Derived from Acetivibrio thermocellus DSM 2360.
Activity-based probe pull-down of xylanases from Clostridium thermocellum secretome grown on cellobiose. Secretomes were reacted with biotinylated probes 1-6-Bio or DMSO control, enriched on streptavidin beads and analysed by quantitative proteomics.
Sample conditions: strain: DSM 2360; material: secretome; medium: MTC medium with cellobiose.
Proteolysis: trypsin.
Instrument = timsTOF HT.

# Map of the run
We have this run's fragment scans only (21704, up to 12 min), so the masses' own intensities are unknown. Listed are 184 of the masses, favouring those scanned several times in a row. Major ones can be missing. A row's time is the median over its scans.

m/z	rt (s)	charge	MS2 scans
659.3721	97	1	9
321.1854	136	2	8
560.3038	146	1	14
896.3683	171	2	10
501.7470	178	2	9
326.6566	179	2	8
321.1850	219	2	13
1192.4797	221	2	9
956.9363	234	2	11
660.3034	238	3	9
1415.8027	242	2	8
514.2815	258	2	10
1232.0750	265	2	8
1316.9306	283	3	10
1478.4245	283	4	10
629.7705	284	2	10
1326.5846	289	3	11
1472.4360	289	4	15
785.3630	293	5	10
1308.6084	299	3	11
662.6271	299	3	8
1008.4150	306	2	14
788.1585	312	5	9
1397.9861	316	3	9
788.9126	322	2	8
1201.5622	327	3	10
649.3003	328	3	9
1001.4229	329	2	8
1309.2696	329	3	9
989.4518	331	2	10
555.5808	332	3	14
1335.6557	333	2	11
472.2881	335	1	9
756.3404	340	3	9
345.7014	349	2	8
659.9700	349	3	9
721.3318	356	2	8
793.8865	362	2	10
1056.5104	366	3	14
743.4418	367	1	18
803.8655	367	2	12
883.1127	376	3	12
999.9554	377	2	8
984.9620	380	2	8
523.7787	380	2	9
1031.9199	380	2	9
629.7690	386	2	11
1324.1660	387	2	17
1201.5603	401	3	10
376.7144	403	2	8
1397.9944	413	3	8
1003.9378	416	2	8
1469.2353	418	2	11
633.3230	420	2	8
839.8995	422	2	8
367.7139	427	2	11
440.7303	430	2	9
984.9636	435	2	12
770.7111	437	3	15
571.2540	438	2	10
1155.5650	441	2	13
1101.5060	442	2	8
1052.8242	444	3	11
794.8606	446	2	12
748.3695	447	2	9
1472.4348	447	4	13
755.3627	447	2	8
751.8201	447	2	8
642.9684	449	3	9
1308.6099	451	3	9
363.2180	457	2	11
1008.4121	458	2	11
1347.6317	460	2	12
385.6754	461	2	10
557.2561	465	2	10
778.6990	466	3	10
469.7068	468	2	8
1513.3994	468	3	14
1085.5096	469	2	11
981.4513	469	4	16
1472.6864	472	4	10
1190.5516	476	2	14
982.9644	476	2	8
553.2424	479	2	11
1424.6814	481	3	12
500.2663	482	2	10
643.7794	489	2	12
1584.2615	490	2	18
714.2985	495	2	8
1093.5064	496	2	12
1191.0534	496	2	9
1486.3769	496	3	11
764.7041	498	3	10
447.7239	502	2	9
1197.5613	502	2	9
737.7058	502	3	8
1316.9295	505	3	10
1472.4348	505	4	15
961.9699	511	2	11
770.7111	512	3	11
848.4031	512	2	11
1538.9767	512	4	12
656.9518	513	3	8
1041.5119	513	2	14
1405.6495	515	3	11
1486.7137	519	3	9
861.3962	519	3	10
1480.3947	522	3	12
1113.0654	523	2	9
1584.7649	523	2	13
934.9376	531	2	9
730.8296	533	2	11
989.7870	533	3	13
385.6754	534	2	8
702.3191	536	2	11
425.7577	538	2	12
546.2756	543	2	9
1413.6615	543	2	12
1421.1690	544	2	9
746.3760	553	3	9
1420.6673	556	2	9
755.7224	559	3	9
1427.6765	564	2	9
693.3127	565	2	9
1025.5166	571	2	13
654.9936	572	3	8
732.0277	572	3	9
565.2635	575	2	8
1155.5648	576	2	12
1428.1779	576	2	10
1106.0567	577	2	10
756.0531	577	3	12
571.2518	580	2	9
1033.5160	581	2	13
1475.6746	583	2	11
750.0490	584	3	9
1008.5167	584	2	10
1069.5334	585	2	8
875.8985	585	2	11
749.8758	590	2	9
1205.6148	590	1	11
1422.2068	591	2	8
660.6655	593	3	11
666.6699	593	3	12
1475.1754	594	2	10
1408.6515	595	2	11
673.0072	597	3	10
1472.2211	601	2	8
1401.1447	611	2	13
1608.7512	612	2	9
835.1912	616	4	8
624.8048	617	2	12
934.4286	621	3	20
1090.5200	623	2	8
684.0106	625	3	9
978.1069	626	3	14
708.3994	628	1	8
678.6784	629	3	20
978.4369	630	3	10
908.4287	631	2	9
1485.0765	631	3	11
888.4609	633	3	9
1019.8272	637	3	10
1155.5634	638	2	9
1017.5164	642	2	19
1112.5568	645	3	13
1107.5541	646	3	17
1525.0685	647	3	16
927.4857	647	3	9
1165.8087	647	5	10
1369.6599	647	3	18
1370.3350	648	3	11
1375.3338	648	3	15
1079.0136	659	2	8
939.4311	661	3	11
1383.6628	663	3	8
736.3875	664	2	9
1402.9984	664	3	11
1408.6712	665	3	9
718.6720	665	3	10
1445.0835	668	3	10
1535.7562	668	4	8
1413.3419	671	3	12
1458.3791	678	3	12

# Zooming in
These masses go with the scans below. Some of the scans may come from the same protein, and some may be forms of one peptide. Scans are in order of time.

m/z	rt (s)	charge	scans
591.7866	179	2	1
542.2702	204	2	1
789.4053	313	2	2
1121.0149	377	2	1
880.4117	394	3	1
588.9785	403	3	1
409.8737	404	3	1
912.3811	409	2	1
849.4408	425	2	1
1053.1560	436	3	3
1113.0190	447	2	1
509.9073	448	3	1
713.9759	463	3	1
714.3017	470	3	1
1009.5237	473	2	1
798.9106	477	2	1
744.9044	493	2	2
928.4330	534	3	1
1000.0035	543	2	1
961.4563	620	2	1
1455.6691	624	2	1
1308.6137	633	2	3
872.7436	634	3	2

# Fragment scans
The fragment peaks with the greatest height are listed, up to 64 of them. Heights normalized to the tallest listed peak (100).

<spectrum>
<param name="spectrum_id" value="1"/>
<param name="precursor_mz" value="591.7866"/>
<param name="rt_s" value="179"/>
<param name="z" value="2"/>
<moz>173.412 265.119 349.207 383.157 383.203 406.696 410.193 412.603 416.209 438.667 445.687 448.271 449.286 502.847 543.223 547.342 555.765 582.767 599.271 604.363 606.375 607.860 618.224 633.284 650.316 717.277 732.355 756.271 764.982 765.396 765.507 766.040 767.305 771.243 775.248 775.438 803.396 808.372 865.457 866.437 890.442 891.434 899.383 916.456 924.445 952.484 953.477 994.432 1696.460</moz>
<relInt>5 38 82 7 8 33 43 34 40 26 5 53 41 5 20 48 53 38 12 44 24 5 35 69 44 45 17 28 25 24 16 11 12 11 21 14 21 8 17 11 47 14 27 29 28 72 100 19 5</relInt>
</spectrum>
Candidate sequences:
1) ETSTC(+57.02)GVVTTK [0.99]
From: Endoglucanase G (celG, Q05332)
Peak identities:
| m/z | ion |
|---|---|
| 349.21 | y3 |
| 952.48 | y9 |
| 448.27 | y4 |
| 547.34 | y5 |
| 717.28 | b7-H2O |
| 604.36 | y6 |
| 618.22 | b6-H2O |
| 865.46 | y8 |

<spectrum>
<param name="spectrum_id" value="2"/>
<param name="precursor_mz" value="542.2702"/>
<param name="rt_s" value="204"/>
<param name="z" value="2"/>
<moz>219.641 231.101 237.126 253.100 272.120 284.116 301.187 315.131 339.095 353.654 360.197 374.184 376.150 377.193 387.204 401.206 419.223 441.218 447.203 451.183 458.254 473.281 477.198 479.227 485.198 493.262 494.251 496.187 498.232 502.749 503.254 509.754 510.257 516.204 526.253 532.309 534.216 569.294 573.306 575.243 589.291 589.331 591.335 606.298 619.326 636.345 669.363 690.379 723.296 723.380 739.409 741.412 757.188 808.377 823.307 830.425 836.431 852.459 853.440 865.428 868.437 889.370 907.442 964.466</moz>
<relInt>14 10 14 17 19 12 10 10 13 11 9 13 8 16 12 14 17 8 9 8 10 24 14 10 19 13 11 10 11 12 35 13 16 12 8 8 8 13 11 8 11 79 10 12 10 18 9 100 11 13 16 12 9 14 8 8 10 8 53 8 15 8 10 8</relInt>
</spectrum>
Candidate sequences:
1) ETYTGINGTK [0.99]
From: Beta-xylanase (Cthe_0912, A3DDW7)
Peak identities:
| m/z | ion |
|---|---|
| 690.38 | y7 |
| 589.33 | y6 |
| 853.44 | y8 |
| 419.22 | y4 |
| 477.20 | b4-H2O |
| 231.10 | b2 |
| 532.31 | y5 |
| 376.15 | b3-H2O |
| 534.22 | b5-H2O |

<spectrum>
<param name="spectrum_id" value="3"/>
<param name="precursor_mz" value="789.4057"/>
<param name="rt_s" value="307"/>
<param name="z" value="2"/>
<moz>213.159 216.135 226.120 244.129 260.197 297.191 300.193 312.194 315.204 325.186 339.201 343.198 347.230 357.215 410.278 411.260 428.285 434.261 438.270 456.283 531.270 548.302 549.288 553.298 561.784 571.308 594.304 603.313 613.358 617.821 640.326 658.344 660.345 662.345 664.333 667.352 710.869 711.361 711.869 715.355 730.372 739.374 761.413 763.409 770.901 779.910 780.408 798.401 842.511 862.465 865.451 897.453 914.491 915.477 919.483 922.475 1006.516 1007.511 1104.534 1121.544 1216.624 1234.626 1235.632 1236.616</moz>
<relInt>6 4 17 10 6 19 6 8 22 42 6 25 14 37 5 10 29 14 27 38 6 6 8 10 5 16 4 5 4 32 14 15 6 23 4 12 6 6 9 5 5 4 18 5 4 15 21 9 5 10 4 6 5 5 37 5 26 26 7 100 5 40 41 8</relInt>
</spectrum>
Candidate sequences:
1) VGSVLN(+0.98)SGTVNNSSIK picked at isotope +1 [0.90]
From: Beta-xylanase (Cthe_0912, A3DDW7)
Peak identities:
| m/z | ion |
|---|---|
| 1121.54 | y11 |
| 325.19 | b4-H2O |
| 1235.63 | y12 isotope |
| 1234.63 | y12 |
| 456.28 | b5 |
| 919.48 | y9 |
| 357.22 | internal-GSVL |
| 617.82 | y12²⁺ |
| 428.29 | a5 |
| 438.27 | b5-H2O |
| 1007.51 | y10 isotope |
| 1006.52 | y10 |
| 343.20 | b4 |
| 662.35 | y6 |
| 315.20 | a4 |
| 780.41 | precursor-NH3²⁺ |
| 761.41 | y7 |
| 226.12 | b3-H2O |
| 571.31 | b6 |
| 779.91 | precursor-H2O²⁺ |
| 658.34 | b7 |
| 640.33 | b7-H2O |
| 434.26 | y4 |
| 347.23 | y3 |
| 667.35 | y13²⁺ |
| 553.30 | b6-H2O |
| 244.13 | b3 |
| 862.47 | y8 |
| 798.40 | b9-H2O |
| 548.30 | y5 |
| 213.16 | internal-VL |
| 531.27 | y5-NH3 |
| 260.20 | y2 |
| 300.19 | internal-SVL |
| 710.87 | y14²⁺ |
| 715.36 | b8 |
| 915.48 | b10 |
| 1216.62 | y12-H2O |
| 730.37 | y15-H2O²⁺ |
| 216.14 | a3 |
| 739.37 | y15²⁺ |

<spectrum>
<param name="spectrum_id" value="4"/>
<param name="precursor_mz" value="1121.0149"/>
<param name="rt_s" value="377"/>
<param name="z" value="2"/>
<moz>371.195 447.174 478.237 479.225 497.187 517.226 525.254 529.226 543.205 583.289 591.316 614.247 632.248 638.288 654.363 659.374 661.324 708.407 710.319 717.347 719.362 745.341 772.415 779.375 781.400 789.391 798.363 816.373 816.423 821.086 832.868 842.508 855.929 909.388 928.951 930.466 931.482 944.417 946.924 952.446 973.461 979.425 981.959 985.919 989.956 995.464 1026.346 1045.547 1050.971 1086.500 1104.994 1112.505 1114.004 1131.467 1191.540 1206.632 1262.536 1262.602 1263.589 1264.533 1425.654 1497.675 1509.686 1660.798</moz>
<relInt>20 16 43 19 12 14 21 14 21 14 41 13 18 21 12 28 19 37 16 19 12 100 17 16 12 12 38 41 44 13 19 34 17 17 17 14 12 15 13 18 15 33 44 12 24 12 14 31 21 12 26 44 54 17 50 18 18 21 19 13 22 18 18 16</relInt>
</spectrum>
Candidate sequences:
1) AATGSEDIAYANM(+15.99)NPQIEAMK [0.99]
From: Beta-xylanase (Cthe_0912, A3DDW7)
Peak identities:
| m/z | ion |
|---|---|
| 745.34 | b8 |
| 1191.54 | y10 |
| 1112.51 | precursor-NH3²⁺ |
| 816.42 | y7 |
| 478.24 | y4 |
| 591.32 | y5 |
| 816.37 | b9 |
| 798.36 | b9-H2O |
| 979.43 | b10 |
| 1425.65 | y12 |
| 1262.60 | y11 |
| 632.25 | b7 |
| 1660.80 | y15-CH4SO |
| 930.47 | y8 |
| 517.23 | b6 |
| 614.25 | b7-H2O |
| 719.36 | y6 |

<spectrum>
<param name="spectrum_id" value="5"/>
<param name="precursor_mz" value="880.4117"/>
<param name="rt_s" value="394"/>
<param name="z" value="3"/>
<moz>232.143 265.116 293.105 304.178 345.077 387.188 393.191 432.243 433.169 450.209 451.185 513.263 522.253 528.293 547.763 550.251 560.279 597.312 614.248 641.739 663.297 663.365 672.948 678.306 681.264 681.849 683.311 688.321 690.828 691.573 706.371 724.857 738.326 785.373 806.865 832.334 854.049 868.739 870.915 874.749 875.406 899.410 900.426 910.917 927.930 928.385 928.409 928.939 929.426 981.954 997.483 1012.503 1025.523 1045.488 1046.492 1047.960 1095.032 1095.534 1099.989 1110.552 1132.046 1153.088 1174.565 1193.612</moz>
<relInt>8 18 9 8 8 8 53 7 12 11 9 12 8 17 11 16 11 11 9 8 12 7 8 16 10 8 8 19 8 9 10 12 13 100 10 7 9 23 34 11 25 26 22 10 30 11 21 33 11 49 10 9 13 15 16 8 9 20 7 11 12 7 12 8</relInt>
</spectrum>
Candidate sequences:
1) YESAVQYRPAPDSYLNPC(+57.02)PQAGR [0.99]
From: Beta-xylanase (Cthe_0912, A3DDW7)
Peak identities:
| m/z | ion |
|---|---|
| 785.37 | y7 |
| 393.19 | y7²⁺ |
| 870.92 | b15²⁺ |
| 927.93 | b16²⁺ |
| 899.41 | y8 |
| 1095.53 | y19²⁺ isotope |
| 688.32 | y6 |
| 265.12 | a2 |
| 528.29 | y5 |
| 550.25 | b5 |
| 678.31 | b6 |
| 1045.49 | y18²⁺ |
| 433.17 | b4-H2O |
| 874.75 | precursor-NH3³⁺ |
| 547.76 | b9²⁺ |
| 450.21 | y8²⁺ |
| 997.48 | b8 |
| 451.19 | b4 |
| 1012.50 | y9 |
| 1095.03 | y19²⁺ |
| 232.14 | y2 |
| 1047.96 | b18-NH3²⁺ |
| 522.25 | a5 |
| 387.19 | internal-ESAV |

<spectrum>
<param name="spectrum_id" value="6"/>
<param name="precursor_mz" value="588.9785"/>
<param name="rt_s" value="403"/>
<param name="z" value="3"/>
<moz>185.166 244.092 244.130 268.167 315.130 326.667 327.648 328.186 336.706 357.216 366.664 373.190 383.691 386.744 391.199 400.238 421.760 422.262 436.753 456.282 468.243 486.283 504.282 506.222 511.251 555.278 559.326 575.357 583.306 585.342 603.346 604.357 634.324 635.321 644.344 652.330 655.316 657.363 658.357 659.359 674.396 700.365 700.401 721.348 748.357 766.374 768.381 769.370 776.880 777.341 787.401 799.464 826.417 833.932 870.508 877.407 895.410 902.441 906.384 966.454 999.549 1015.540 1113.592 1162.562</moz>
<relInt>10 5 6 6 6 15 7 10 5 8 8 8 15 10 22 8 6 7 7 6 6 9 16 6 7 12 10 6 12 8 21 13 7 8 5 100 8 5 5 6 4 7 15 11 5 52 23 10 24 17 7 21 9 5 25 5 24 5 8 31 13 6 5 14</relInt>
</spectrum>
Candidate sequences:
1) VIDKFPVAENPSSSFK [0.99]
From: Beta-xylanase (Cthe_0912, A3DDW7)
Peak identities:
| m/z | ion |
|---|---|
| 652.33 | y6 |
| 766.37 | y7 |
| 966.45 | y9 |
| 870.51 | b8 |
| 895.41 | y8 |
| 776.88 | y14²⁺ |
| 768.38 | y14-NH3²⁺ |
| 391.20 | internal-DKF |
| 603.35 | b5 |
| 799.46 | b7 |
| 504.28 | internal-IDKF |
| 326.67 | y6²⁺ |
| 700.40 | b6 |
| 383.69 | y7²⁺ |
| 1162.56 | y11 |
| 999.55 | b9 |
| 555.28 | y5 |
| 583.31 | precursor-NH3³⁺ |
| 328.19 | b3 |
| 185.17 | a2 |
| 655.32 | y12²⁺ |
| 400.24 | b7²⁺ |
| 585.34 | b5-H2O |
| 511.25 | internal-PVAEN |
| 634.32 | y6-H2O |
| 456.28 | b4 |
| 244.13 | internal-DK |
| 268.17 | internal-PVA |
| 575.36 | a5 |
| 315.13 | internal-AEN |
| 468.24 | y4 |
| 506.22 | internal-PSSSF |
| 748.36 | y7-H2O |
| 877.41 | y8-H2O |
| 244.09 | internal-EN |
| 1113.59 | b10 |

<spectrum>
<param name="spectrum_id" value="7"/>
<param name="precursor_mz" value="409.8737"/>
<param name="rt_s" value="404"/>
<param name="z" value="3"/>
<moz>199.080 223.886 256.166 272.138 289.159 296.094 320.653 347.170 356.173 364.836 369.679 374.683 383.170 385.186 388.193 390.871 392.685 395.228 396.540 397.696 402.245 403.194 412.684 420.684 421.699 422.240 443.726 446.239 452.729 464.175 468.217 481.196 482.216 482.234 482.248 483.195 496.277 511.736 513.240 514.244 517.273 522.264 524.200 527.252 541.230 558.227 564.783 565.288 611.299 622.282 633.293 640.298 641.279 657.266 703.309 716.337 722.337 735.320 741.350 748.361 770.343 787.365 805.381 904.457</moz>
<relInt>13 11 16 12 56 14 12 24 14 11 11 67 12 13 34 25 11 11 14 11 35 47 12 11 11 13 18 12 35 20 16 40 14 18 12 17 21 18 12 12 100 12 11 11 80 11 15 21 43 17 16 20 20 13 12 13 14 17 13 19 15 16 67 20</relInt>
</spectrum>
Candidate sequences:
1) AVFQAAVDINR + an aluminium ion in place of three protons (+23.958 Da) (site open) [0.90]
From: Beta-xylanase (Cthe_0912, A3DDW7)
Peak identities:
| m/z | ion |
|---|---|
| 517.27 | b5 |
| 541.23 | y4 |
| 289.16 | y2 |
| 402.25 | y3 |
| 347.17 | internal-FQA |
| 640.30 | y5 |
| 622.28 | y5-H2O |
| 356.17 | y6²⁺ |
| 446.24 | b4 |
| 320.65 | y5²⁺ |
| 272.14 | y2-NH3 |
| 524.20 | y4-NH3 |

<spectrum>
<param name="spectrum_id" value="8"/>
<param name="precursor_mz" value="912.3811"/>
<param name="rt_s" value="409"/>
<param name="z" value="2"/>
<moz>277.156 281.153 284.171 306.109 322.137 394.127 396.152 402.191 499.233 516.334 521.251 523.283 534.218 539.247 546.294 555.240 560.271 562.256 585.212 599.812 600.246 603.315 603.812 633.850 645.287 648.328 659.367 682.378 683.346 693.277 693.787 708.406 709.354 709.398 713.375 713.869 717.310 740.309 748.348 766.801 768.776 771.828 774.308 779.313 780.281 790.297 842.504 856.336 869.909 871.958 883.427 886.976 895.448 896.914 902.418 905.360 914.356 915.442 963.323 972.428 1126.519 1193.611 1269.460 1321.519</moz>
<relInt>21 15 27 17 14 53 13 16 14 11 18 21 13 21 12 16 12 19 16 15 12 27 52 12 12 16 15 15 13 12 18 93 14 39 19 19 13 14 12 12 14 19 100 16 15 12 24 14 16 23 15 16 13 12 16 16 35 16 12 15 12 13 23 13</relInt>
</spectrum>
Candidate sequences:
1) LYYN(+0.98)DYNEYWDHK [0.25]
From: Beta-xylanase (Cthe_0912, A3DDW7), if the peptide is right
Peak identities:
| m/z | ion |
|---|---|
| 774.31 | y11²⁺ |
| 284.17 | y2 |
| 277.16 | b2 |
| 555.24 | b4 |
| 748.35 | y5 |

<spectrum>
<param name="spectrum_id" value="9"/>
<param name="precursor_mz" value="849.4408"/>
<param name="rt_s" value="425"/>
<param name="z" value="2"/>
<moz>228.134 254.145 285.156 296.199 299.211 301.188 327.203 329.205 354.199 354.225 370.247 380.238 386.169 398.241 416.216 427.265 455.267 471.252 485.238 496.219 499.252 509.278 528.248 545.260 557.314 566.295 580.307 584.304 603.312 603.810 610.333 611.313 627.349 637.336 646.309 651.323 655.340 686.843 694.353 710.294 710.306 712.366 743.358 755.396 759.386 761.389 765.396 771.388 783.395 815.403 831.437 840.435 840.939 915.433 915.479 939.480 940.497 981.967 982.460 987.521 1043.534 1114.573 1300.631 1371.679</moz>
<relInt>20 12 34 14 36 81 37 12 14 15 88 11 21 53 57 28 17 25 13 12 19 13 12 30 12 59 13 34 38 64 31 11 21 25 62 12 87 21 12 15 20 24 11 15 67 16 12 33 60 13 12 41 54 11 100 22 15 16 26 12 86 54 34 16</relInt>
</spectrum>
Candidate sequences:
1) GVGLAGEAGAGVLTEDPGK [0.99]
From: H+transporting two-sector ATPase C subunit (Cthe_2263, A3DHN6)
Peak identities:
| m/z | ion |
|---|---|
| 915.48 | y9 |
| 370.25 | a5 |
| 655.34 | b8 |
| 1043.53 | y11 |
| 301.19 | y3 |
| 759.39 | y7 |
| 646.31 | y6 |
| 783.40 | b10 |
| 566.30 | b7-H2O |
| 416.22 | y4 |
| 840.94 | precursor-NH3²⁺ |
| 1114.57 | y12 |
| 398.24 | b5 |
| 840.44 | b11 |
| 327.20 | b4 |
| 1300.63 | y14 |
| 584.30 | b7 |
| 285.16 | internal-GAGV |
| 771.39 | y17²⁺ |
| 545.26 | y5 |
| 427.27 | a6 |
| 637.34 | b8-H2O |
| 712.37 | b9 |
| 939.48 | b12 |
| 627.35 | a8 |
| 228.13 | internal-AGV |
| 455.27 | b6 |
| 1371.68 | y15 |
| 694.35 | b9-H2O |
| 765.40 | b10-H2O |

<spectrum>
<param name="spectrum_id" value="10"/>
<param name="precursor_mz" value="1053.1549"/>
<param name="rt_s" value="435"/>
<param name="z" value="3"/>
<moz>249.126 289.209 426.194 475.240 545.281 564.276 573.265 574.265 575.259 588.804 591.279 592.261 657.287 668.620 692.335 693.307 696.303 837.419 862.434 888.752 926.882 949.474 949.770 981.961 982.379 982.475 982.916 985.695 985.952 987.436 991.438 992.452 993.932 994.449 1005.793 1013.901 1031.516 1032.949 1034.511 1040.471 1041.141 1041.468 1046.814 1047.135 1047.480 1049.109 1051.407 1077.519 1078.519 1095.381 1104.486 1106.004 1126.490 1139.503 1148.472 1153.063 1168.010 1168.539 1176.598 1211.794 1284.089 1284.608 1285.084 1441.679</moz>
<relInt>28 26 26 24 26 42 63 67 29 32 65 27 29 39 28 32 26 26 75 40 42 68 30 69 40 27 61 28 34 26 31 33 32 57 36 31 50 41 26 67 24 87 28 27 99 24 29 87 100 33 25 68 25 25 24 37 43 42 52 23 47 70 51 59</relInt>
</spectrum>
Candidate sequences:
1) EFNSITC(+57.02)EN(+0.98)EMKPDATLVQSGSTNTNIR [0.40]
2) EFNSITC(+57.02)ENEMKPDATLVQSGSTNTNIR picked at isotope +1 [0.25]
3) EFN(+0.98)SITC(+57.02)ENEMKPDATLVQSGSTNTNIR [0.15]
From: Beta-xylanase (Cthe_0912, A3DDW7), if the peptide is right
Peak identities, assuming the first:
| m/z | ion |
|---|---|
| 1078.52 | y10 isotope |
| 1047.48 | precursor-NH3³⁺ |
| 1077.52 | y10 |
| 862.43 | y8 |
| 949.47 | y9 |
| 591.28 | b5 |
| 573.27 | b5-H2O |
| 982.92 | b17-NH3²⁺ |
| 1176.60 | y11 |
| 1031.52 | y19²⁺ |
| 1284.09 | y23²⁺ |
| 1168.01 | b21-H2O²⁺ |
| 588.80 | y11²⁺ |
| 991.44 | b17²⁺ |
| 692.34 | b6 |
| 249.13 | a2 |
| 1047.14 | precursor-H2O³⁺ |
| 837.42 | y16²⁺ |
| 1139.50 | b20-H2O²⁺ |
| 475.24 | y9²⁺ |

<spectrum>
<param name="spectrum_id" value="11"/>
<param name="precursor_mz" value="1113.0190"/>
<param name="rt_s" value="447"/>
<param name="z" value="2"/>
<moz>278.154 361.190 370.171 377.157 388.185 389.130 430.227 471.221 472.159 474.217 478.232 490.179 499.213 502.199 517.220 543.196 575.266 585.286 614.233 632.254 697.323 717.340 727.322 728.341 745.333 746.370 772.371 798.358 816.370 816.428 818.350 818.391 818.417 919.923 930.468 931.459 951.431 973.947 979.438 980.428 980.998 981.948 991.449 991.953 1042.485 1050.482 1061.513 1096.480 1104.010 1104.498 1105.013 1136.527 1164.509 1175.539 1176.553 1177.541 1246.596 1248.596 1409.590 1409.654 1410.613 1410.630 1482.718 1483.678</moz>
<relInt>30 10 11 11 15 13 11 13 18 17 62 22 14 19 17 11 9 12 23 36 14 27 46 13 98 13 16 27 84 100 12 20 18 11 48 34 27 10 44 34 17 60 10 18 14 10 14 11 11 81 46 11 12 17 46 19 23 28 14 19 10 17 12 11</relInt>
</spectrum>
Against scan 4, this peptide measures about 15.99 Da lighter. The peaks in common include that scan's b6, b7, b8, b9, b10, y4, y7 and y8. Moved by the same mass: scan 4's y10 to 1175.54, y11 to 1246.60, y12 to 1409.65.
Candidate sequences:
1) AATGSEDIAYANMNPQIEAMK [0.99]
From: Beta-xylanase (Cthe_0912, A3DDW7)
Peak identities:
| m/z | ion |
|---|---|
| 816.43 | y7 |
| 745.33 | b8 |
| 816.37 | b9 |
| 1104.50 | precursor-NH3²⁺ |
| 478.23 | y4 |
| 930.47 | y8 |
| 727.32 | b8-H2O |
| 979.44 | b10 |
| 632.25 | b7 |
| 278.15 | y2 |
| 717.34 | a8 |
| 798.36 | b9-H2O |
| 614.23 | b7-H2O |
| 1246.60 | y11 |
| 1409.65 | y12 |
| 991.95 | y18²⁺ isotope |
| 517.22 | b6 |
| 1175.54 | y10 |
| 388.19 | b5 |
| 1061.51 | y9 |
| 1409.59 | b14 |
| 499.21 | b6-H2O |
| 389.13 | internal-GSED |
| 1164.51 | b12 |
| 1136.53 | a12 |
| 1104.01 | precursor-H2O²⁺ |
| 370.17 | b5-H2O |
| 1050.48 | b11 |
| 991.45 | y18²⁺ |

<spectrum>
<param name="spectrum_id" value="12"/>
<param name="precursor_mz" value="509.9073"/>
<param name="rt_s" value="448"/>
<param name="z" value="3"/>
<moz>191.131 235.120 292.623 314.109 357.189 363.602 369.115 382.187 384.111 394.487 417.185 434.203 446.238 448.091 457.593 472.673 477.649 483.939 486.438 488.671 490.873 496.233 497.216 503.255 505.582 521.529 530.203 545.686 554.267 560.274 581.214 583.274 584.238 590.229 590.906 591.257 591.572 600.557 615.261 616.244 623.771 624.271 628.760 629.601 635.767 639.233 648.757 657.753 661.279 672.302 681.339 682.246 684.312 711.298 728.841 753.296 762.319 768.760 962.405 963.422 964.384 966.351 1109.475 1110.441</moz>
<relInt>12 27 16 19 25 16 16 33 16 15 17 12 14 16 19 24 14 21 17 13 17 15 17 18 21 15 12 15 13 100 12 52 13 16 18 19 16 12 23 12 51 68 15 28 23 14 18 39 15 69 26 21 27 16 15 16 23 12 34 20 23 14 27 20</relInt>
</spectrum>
Candidate sequences:
1) ALPHFDYTSDFSK [0.99]
From: Beta-xylanase (Cthe_0912, A3DDW7)
Peak identities:
| m/z | ion |
|---|---|
| 672.30 | y11²⁺ |
| 624.27 | y10²⁺ isotope |
| 583.27 | y5 |
| 623.77 | y10²⁺ |
| 962.41 | y8 |
| 382.19 | internal-PHF |
| 684.31 | y6 |
| 1109.48 | y9 |
| 681.34 | b6 |
| 615.26 | y10-NH3²⁺ |
| 497.22 | internal-PHFD |
| 496.23 | y4 |
| 728.84 | y12²⁺ |

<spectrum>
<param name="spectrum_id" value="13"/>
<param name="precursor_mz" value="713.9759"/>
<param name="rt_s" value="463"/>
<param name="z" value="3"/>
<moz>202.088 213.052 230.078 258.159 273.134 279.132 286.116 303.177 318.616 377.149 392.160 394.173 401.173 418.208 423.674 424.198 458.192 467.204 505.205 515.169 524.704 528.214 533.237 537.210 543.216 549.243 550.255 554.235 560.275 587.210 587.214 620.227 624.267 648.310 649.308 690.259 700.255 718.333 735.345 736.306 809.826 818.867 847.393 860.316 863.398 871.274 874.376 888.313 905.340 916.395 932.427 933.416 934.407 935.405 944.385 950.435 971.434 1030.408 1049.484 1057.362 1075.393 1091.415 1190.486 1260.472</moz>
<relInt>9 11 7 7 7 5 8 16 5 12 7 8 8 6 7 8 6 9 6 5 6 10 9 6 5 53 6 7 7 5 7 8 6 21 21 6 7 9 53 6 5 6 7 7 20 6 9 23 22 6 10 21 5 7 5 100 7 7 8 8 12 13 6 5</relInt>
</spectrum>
Candidate sequences:
1) DNFQDNGNWVSQSVMDQR [0.99]
From: Beta-xylanase (Cthe_0912, A3DDW7)
Peak identities:
| m/z | ion |
|---|---|
| 950.44 | y8 |
| 735.35 | y6 |
| 549.24 | y4 |
| 888.31 | b8-NH3 |
| 905.34 | b8 |
| 933.42 | y8-NH3 |
| 648.31 | y5 |
| 863.40 | y7 |
| 303.18 | y2 |
| 1091.42 | b9 |
| 377.15 | b3 |
| 213.05 | b2-NH3 |
| 932.43 | y8-H2O |
| 467.20 | y8-NH3²⁺ |
| 286.12 | internal-NGN |
| 620.23 | b5 |
| 1049.48 | y9 |
| 401.17 | y3-NH3 |
| 230.08 | b2 |
| 418.21 | y3 |
| 505.21 | b4 |
| 1190.49 | b10 |
| 1260.47 | b11-NH3 |

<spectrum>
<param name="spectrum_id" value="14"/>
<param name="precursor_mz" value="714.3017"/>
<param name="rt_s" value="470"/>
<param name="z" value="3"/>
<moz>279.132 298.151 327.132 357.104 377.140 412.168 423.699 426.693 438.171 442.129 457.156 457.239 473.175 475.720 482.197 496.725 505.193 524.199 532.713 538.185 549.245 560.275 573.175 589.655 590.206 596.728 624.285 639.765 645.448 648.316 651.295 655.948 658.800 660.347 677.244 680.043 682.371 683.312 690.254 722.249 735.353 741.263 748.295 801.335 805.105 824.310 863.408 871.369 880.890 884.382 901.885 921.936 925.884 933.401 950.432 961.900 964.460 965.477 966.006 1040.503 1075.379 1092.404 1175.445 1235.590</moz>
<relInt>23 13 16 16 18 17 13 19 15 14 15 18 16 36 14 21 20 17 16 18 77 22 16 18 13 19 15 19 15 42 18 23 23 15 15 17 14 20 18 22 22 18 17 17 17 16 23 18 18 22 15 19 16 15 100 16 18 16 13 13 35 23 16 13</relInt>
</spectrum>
Compared with scan 13, this peptide measures about 0.98 Da heavier. Shared peaks include scan 13's b3, y4, y5, y6, y7 and y8. Shifted by that mass: that scan's b9 to 1092.40.
Candidate sequences:
1) DNFQDN(+0.98)GNWVSQSVMDQR [0.75]
2) DNFQDNGN(+0.98)WVSQSVMDQR [0.05]
3) DN(+0.98)FQDNGNWVSQSVMDQR [0.05]
The site of the modification is ambiguous.
From: Beta-xylanase (Cthe_0912, A3DDW7)
Peak identities, assuming the first:
| m/z | ion |
|---|---|
| 950.43 | y8 |
| 549.25 | y4 |
| 648.32 | y5 |
| 475.72 | y8²⁺ |
| 1075.38 | b9-NH3 |
| 1092.40 | b9 |
| 863.41 | y7 |
| 735.35 | y6 |
| 377.14 | b3 |
| 933.40 | y8-NH3 |
| 423.70 | y7-NH3²⁺ |
| 1235.59 | y10 |

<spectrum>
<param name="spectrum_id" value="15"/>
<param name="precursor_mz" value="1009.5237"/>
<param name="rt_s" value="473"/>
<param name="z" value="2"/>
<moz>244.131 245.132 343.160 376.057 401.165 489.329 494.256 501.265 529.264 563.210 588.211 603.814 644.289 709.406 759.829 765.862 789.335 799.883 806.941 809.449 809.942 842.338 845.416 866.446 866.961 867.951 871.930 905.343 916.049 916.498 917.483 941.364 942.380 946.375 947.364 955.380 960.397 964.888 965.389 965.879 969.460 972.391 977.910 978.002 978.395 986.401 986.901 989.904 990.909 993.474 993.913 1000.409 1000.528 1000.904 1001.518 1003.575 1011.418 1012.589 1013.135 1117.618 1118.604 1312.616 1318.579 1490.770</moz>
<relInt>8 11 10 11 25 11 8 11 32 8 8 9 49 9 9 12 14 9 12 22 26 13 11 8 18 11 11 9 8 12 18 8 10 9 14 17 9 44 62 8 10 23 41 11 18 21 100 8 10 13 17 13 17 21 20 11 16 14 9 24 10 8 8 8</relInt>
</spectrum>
Candidate sequences:
1) ADVDKN(+0.98)GSINSTDVLLLSR [0.98]
From: Beta-xylanase (Cthe_0912, A3DDW7)
Peak identities:
| m/z | ion |
|---|---|
| 644.29 | b6 |
| 529.26 | b5 |
| 401.17 | b4 |
| 1117.62 | y10 |
| 809.45 | y15²⁺ |
| 866.96 | y16²⁺ |
| 1000.53 | precursor-H2O²⁺ |
| 916.50 | y17²⁺ |
| 765.86 | b15²⁺ |
| 501.27 | a5 |
| 1003.58 | y9 |
| 1318.58 | b13 |

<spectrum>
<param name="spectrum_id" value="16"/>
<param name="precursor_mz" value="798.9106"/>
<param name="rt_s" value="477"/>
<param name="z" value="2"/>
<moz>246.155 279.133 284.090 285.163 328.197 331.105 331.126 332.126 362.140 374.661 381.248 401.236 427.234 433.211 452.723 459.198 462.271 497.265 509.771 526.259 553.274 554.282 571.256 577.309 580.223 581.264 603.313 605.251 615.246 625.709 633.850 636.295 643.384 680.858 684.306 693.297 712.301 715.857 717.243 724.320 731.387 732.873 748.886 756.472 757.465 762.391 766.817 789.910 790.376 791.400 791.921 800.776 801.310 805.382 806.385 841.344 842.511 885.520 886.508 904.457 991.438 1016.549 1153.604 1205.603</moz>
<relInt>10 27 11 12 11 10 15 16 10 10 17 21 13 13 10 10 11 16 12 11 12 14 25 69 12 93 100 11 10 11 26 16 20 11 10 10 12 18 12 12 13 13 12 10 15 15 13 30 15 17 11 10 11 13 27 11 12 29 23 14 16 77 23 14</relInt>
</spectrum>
Candidate sequences:
1) TNDIHMEIVNLAAR [0.99]
From: Rubredoxin-type Fe(Cys)4 protein (Cthe_0063, A3DBH5)
Peak identities:
| m/z | ion |
|---|---|
| 581.26 | b5 |
| 1016.55 | y9 |
| 577.31 | y10²⁺ |
| 789.91 | precursor-H2O²⁺ |
| 885.52 | y8 |
| 633.85 | y11²⁺ |
| 1153.60 | y10 |
| 643.38 | y6 |
| 331.13 | b3 |
| 712.30 | b6 |
| 841.34 | b7 |
| 756.47 | y7 |
| 684.31 | a6 |
| 246.16 | y2 |

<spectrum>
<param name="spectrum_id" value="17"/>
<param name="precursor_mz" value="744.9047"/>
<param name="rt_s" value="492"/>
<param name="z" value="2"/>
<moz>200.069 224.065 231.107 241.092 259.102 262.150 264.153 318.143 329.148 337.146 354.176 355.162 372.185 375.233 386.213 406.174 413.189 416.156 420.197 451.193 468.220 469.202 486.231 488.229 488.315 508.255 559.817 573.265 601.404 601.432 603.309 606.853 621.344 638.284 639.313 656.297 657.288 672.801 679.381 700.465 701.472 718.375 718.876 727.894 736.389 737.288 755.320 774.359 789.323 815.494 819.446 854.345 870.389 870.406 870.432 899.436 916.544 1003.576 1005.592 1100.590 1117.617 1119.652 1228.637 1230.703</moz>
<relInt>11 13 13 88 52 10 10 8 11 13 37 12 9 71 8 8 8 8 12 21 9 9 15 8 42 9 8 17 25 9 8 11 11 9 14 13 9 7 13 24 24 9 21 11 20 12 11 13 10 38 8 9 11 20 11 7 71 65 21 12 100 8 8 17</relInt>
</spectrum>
Relative to scan 15, this peptide measures about 529.24 Da lighter. Recurring here: scan 15's y9 and y10. Shifted by that mass: that scan's b13 to 789.32 (b8 here).
Candidate sequences:
1) NGSINSTDVLLLSR [0.99]
From: Beta-xylanase (Cthe_0912, A3DDW7)
Peak identities:
| m/z | ion |
|---|---|
| 1117.62 | y10 |
| 241.09 | b3-H2O |
| 375.23 | y3 |
| 916.54 | y8 |
| 1003.58 | y9 |
| 259.10 | b3 |
| 488.32 | y4 |
| 815.49 | y7 |
| 354.18 | b4-H2O |
| 601.40 | y5 |
| 700.47 | y6 |
| 736.39 | precursor-NH3²⁺ |
| 1230.70 | y11 |
| 573.27 | b6 |
| 486.23 | b5 |
| 231.11 | a3 |
| 656.30 | b7-H2O |
| 1100.59 | y10-NH3 |
| 355.16 | b4-NH3 |
| 606.85 | y11-H2O²⁺ |
| 870.39 | b9-H2O |
| 789.32 | b8 |
| 262.15 | y2 |
| 372.19 | b4 |
| 468.22 | b5-H2O |
| 469.20 | b5-NH3 |
| 657.29 | b7-NH3 |

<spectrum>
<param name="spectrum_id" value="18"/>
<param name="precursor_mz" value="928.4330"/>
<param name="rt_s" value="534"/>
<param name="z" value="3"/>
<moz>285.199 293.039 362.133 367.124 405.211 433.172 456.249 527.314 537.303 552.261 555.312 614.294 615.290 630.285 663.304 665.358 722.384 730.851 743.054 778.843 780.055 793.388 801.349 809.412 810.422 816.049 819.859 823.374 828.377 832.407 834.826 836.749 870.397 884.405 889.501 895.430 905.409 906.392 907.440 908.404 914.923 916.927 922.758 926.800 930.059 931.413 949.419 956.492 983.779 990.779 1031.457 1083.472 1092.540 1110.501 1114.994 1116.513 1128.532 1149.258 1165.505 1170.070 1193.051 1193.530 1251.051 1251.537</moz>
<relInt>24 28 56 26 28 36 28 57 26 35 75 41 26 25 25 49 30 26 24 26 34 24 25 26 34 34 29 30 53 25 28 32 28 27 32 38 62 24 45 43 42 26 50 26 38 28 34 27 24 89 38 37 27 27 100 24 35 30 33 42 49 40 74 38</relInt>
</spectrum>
Candidate sequences:
1) GLLDGVGM(+15.99)QSHINADMN(+0.98)GFSGIQNYK [0.45]
2) GLLDGVGMQSHINADM(+15.99)N(+0.98)GFSGIQNYK [0.40]
The site of the modification is ambiguous.
From: Beta-xylanase (Cthe_0912, A3DDW7)
Peak identities, assuming the first:
| m/z | ion |
|---|---|
| 1114.99 | y20²⁺ |
| 555.31 | b6 |
| 905.41 | y16²⁺ |
| 828.38 | b16²⁺ |
| 922.76 | precursor-NH3³⁺ |
| 665.36 | y5 |
| 1193.05 | y22²⁺ |
| 1031.46 | b20²⁺ |
| 1128.53 | y10 |
| 722.38 | y6 |
| 819.86 | b16-NH3²⁺ |
| 456.25 | b5 |
| 870.40 | b9-NH3 |
| 405.21 | y7²⁺ |
| 1110.50 | y10-H2O |
| 956.49 | y8 |
| 809.41 | y7 |
| 537.30 | b6-H2O |
| 630.29 | y11²⁺ |
| 1116.51 | b22²⁺ |

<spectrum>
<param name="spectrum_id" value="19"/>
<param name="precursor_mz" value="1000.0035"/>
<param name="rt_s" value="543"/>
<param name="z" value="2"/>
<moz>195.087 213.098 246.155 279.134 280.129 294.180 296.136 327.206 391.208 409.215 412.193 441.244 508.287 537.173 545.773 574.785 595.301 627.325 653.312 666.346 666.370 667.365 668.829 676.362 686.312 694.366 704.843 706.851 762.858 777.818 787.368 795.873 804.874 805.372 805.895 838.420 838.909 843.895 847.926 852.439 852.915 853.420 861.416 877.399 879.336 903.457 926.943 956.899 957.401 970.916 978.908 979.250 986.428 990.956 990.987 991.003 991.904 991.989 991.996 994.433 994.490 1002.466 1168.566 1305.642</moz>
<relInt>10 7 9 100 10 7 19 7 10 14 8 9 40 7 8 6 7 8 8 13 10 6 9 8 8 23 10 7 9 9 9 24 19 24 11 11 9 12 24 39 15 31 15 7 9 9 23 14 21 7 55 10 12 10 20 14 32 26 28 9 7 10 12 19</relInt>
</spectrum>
Candidate sequences:
1) GHTLVWHSQTPQWFFK [0.98]
From: Beta-xylanase (Cthe_0912, A3DDW7)
Peak identities:
| m/z | ion |
|---|---|
| 508.29 | b5 |
| 852.44 | y6 |
| 853.42 | b14²⁺ |
| 694.37 | b6 |
| 926.94 | b15²⁺ |
| 1305.64 | y10 |
| 296.14 | b3 |
| 991.00 | precursor-H2O²⁺ |
| 409.22 | b4 |
| 1168.57 | y9 |
| 666.37 | a6 |
| 195.09 | b2 |
| 391.21 | b4-H2O |
| 441.24 | y3 |
| 787.37 | y12-NH3²⁺ |
| 653.31 | y10²⁺ |
| 676.36 | b6-H2O |
| 627.33 | y4 |
| 294.18 | y2 |

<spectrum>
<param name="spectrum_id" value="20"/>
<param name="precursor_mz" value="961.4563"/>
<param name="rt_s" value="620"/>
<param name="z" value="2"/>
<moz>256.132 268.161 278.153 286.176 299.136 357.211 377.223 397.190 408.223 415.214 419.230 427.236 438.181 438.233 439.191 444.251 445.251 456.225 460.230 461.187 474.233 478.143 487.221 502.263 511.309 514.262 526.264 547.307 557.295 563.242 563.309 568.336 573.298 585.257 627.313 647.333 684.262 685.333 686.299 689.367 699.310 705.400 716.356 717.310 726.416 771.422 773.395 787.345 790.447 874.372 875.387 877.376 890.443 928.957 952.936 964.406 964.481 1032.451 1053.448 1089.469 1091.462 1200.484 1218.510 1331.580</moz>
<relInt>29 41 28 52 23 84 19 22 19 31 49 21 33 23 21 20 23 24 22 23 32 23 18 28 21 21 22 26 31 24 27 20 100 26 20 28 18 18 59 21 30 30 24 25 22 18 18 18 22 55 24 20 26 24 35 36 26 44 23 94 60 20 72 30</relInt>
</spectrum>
Candidate sequences:
1) SVVASFIEGASSTTFC(+57.02)MK [0.99]
From: Beta-xylanase (Cthe_0912, A3DDW7)
Peak identities:
| m/z | ion |
|---|---|
| 573.30 | b6-H2O |
| 1089.47 | y10 |
| 357.21 | b4 |
| 1218.51 | y11 |
| 686.30 | y5 |
| 874.37 | y7 |
| 286.18 | b3 |
| 419.23 | internal-ASFI |
| 1032.45 | y9 |
| 268.16 | b3-H2O |
| 952.94 | precursor-NH3²⁺ |
| 438.18 | y3 |
| 1331.58 | y12 |
| 278.15 | y2 |
| 585.26 | y4 |
| 444.25 | b5 |
| 1200.48 | y11-H2O |
| 787.35 | y6 |

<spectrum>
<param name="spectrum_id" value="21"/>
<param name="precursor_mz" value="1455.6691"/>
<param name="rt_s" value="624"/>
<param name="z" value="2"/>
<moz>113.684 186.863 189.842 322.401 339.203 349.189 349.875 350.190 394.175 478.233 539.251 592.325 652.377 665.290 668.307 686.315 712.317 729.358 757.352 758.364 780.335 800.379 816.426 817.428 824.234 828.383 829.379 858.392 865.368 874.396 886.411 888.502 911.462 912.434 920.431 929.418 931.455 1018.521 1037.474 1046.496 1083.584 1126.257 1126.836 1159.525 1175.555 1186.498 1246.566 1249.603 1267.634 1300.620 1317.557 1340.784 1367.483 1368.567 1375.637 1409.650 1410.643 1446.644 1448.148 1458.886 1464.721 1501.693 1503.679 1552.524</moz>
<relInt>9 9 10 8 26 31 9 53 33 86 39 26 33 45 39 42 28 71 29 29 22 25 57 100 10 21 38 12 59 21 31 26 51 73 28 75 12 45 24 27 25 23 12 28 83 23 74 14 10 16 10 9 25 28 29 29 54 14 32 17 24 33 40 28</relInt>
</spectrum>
Against scan 11, the neutral mass is about 685.30 Da heavier. Shared peaks include that scan's y4, y7, y10 and y12. Shifted by that mass: scan 11's b7 to 1317.56 (b12 here), b9 to 1501.69 (b14 here).
Candidate sequences:
1) EYFVFAATGSEDIAYANMNPQIEAMK [0.90]
From: Beta-xylanase (Cthe_0912, A3DDW7)
Peak identities:
| m/z | ion |
|---|---|
| 478.23 | y4 |
| 1175.56 | y10 |
| 729.36 | a6 |
| 816.43 | y7 |
| 686.32 | b5 |
| 668.31 | b5-H2O |
| 539.25 | b4 |
| 1501.69 | b14 |
| 349.19 | y3 |
| 757.35 | b6 |
| 1409.65 | y12 |
| 339.20 | internal-PQI |
| 828.38 | b7 |
| 1300.62 | y24-H2O²⁺ |
| 1446.64 | precursor-H2O²⁺ |
| 1317.56 | b12 |

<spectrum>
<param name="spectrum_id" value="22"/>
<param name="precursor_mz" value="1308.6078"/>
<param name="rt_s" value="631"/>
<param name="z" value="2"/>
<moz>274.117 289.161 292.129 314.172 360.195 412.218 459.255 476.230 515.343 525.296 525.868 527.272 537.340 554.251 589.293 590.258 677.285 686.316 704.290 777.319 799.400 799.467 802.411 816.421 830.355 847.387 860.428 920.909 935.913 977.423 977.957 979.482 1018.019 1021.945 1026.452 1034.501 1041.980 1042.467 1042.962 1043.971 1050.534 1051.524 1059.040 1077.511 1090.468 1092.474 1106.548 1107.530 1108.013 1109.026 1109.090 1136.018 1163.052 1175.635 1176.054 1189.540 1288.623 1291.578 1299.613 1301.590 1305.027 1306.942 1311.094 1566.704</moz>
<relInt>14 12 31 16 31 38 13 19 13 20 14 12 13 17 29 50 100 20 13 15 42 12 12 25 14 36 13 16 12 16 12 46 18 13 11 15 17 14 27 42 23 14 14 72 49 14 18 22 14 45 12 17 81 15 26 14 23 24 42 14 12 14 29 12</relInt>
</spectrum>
Candidate sequences:
1) QYPSLNLYAYDVVNEAVSDDANR [0.99]
From: Beta-xylanase (Cthe_0912, A3DDW7)
Peak identities:
| m/z | ion |
|---|---|
| 677.29 | y6 |
| 1163.05 | y21²⁺ |
| 590.26 | y5 |
| 1090.47 | y10 |
| 979.48 | b8 |
| 799.40 | b7-NH3 |
| 1299.61 | precursor-H2O²⁺ |
| 412.22 | internal-PSLN |
| 847.39 | y8 |
| 292.13 | b2 |
| 360.20 | y3 |
| 589.29 | b5 |
| 816.42 | b7 |
| 1288.62 | y12 |
| 1050.53 | b9 |
| 686.32 | b6-NH3 |
| 314.17 | internal-DVV |
| 830.36 | y8-NH3 |
| 274.12 | b2-H2O |
| 1189.54 | y11 |
| 289.16 | y2 |
| 1566.70 | y14 |

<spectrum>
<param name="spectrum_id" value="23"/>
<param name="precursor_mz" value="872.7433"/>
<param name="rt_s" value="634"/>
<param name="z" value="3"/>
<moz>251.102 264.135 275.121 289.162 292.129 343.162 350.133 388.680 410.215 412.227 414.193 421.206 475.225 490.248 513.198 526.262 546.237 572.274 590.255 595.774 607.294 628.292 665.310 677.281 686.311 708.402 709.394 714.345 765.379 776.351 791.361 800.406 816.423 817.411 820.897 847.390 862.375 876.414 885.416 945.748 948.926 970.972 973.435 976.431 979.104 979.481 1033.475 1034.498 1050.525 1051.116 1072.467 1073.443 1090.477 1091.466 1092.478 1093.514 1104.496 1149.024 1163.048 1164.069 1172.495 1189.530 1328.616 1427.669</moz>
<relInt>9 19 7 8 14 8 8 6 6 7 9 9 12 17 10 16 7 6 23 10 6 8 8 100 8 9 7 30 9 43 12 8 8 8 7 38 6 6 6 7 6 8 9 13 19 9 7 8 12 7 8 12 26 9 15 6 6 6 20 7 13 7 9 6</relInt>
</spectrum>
Same neutral mass as scan 22, in a different charge state and at about the same time. Recurring here: that scan's b9, y2, y5, y6, y8, y10, y11 and y21²⁺.
Candidate sequences:
1) QYPSLNLYAYDVVNEAVSDDANR [0.99]
From: Beta-xylanase (Cthe_0912, A3DDW7)
Peak identities:
| m/z | ion |
|---|---|
| 677.28 | y6 |
| 776.35 | y7 |
| 847.39 | y8 |
| 1090.48 | y10 |
| 590.26 | y5 |
| 1163.05 | y21²⁺ |
| 264.14 | a2 |
| 292.13 | b2 |
| 976.43 | y9 |
| 1172.50 | y11-NH3 |
| 1050.53 | b9 |
| 475.23 | y4 |
| 1073.44 | y10-NH3 |
| 513.20 | internal-YAYD |
| 1328.62 | b11 |
| 979.48 | b8 |
| 350.13 | internal-AYD |
| 343.16 | internal-VNE |
| 686.31 | b6-NH3 |
| 816.42 | b7 |
| 289.16 | y2 |
| 1072.47 | y10-H2O |
| 1189.53 | y11 |
| 948.93 | y17-NH3²⁺ |
| 572.27 | b5-NH3 |
| 1427.67 | b12 |
| 388.68 | y7²⁺ |

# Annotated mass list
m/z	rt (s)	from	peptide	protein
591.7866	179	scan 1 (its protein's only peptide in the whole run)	ETSTC(+57.02)GVVTTK	celG (rests on one peptide)
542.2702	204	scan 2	ETYTGINGTK	Beta-xylanase (A3DDW7)
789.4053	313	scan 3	VGSVLN(+0.98)SGTVNNSSIK picked at isotope +1	Beta-xylanase (A3DDW7)
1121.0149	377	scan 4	AATGSEDIAYANM(+15.99)NPQIEAMK	Beta-xylanase (A3DDW7)
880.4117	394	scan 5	YESAVQYRPAPDSYLNPC(+57.02)PQAGR	Beta-xylanase (A3DDW7)
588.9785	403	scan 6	VIDKFPVAENPSSSFK	Beta-xylanase (A3DDW7)
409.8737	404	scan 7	AVFQAAVDINR with an aluminium ion in place of three protons (+23.958 Da) (unlocalised)	Beta-xylanase (A3DDW7)
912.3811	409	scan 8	LYYN(+0.98)DYNEYWDHK (only a guess)	Beta-xylanase (A3DDW7), if the peptide is right
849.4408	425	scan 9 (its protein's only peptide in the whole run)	GVGLAGEAGAGVLTEDPGK	H+transporting two-sector ATPase C subunit (A3DHN6) (rests on one peptide)
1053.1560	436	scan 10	EFNSITC(+57.02)EN(+0.98)EMKPDATLVQSGSTNTNIR (only a guess)	Beta-xylanase (A3DDW7), if the peptide is right
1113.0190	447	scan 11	AATGSEDIAYANMNPQIEAMK	Beta-xylanase (A3DDW7)
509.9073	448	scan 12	ALPHFDYTSDFSK	Beta-xylanase (A3DDW7)
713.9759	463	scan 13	DNFQDNGNWVSQSVMDQR	Beta-xylanase (A3DDW7)
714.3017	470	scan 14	DNFQDN(+0.98)GNWVSQSVMDQR (site uncertain)	Beta-xylanase (A3DDW7)
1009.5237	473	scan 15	ADVDKN(+0.98)GSINSTDVLLLSR	Beta-xylanase (A3DDW7)
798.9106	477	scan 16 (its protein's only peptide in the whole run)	TNDIHMEIVNLAAR	Rubredoxin-type Fe(Cys)4 protein (A3DBH5) (rests on one peptide)
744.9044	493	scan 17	NGSINSTDVLLLSR	Beta-xylanase (A3DDW7)
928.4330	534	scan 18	GLLDGVGM(+15.99)QSHINADMN(+0.98)GFSGIQNYK (site uncertain)	Beta-xylanase (A3DDW7)
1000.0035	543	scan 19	GHTLVWHSQTPQWFFK	Beta-xylanase (A3DDW7)
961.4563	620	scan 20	SVVASFIEGASSTTFC(+57.02)MK	Beta-xylanase (A3DDW7)
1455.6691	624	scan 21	EYFVFAATGSEDIAYANMNPQIEAMK	Beta-xylanase (A3DDW7)
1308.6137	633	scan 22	QYPSLNLYAYDVVNEAVSDDANR	Beta-xylanase (A3DDW7)
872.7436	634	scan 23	QYPSLNLYAYDVVNEAVSDDANR	Beta-xylanase (A3DDW7)

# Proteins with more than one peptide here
- Scans 2, 3, 4, 5, 6, 7, 11, 12, 13, 14, 15, 17, 18, 19, 20, 21, 22 and 23: 15 peptides of Beta-xylanase (Cthe_0912, A3DDW7). These scans cover residues 205-220, 275-308, 323-345, 418-443, 481-491, 632-649, 767-785, 790-828, 832-841 and 1007-1045 of its 1077 residues. Scans 8 and 10 may belong here too.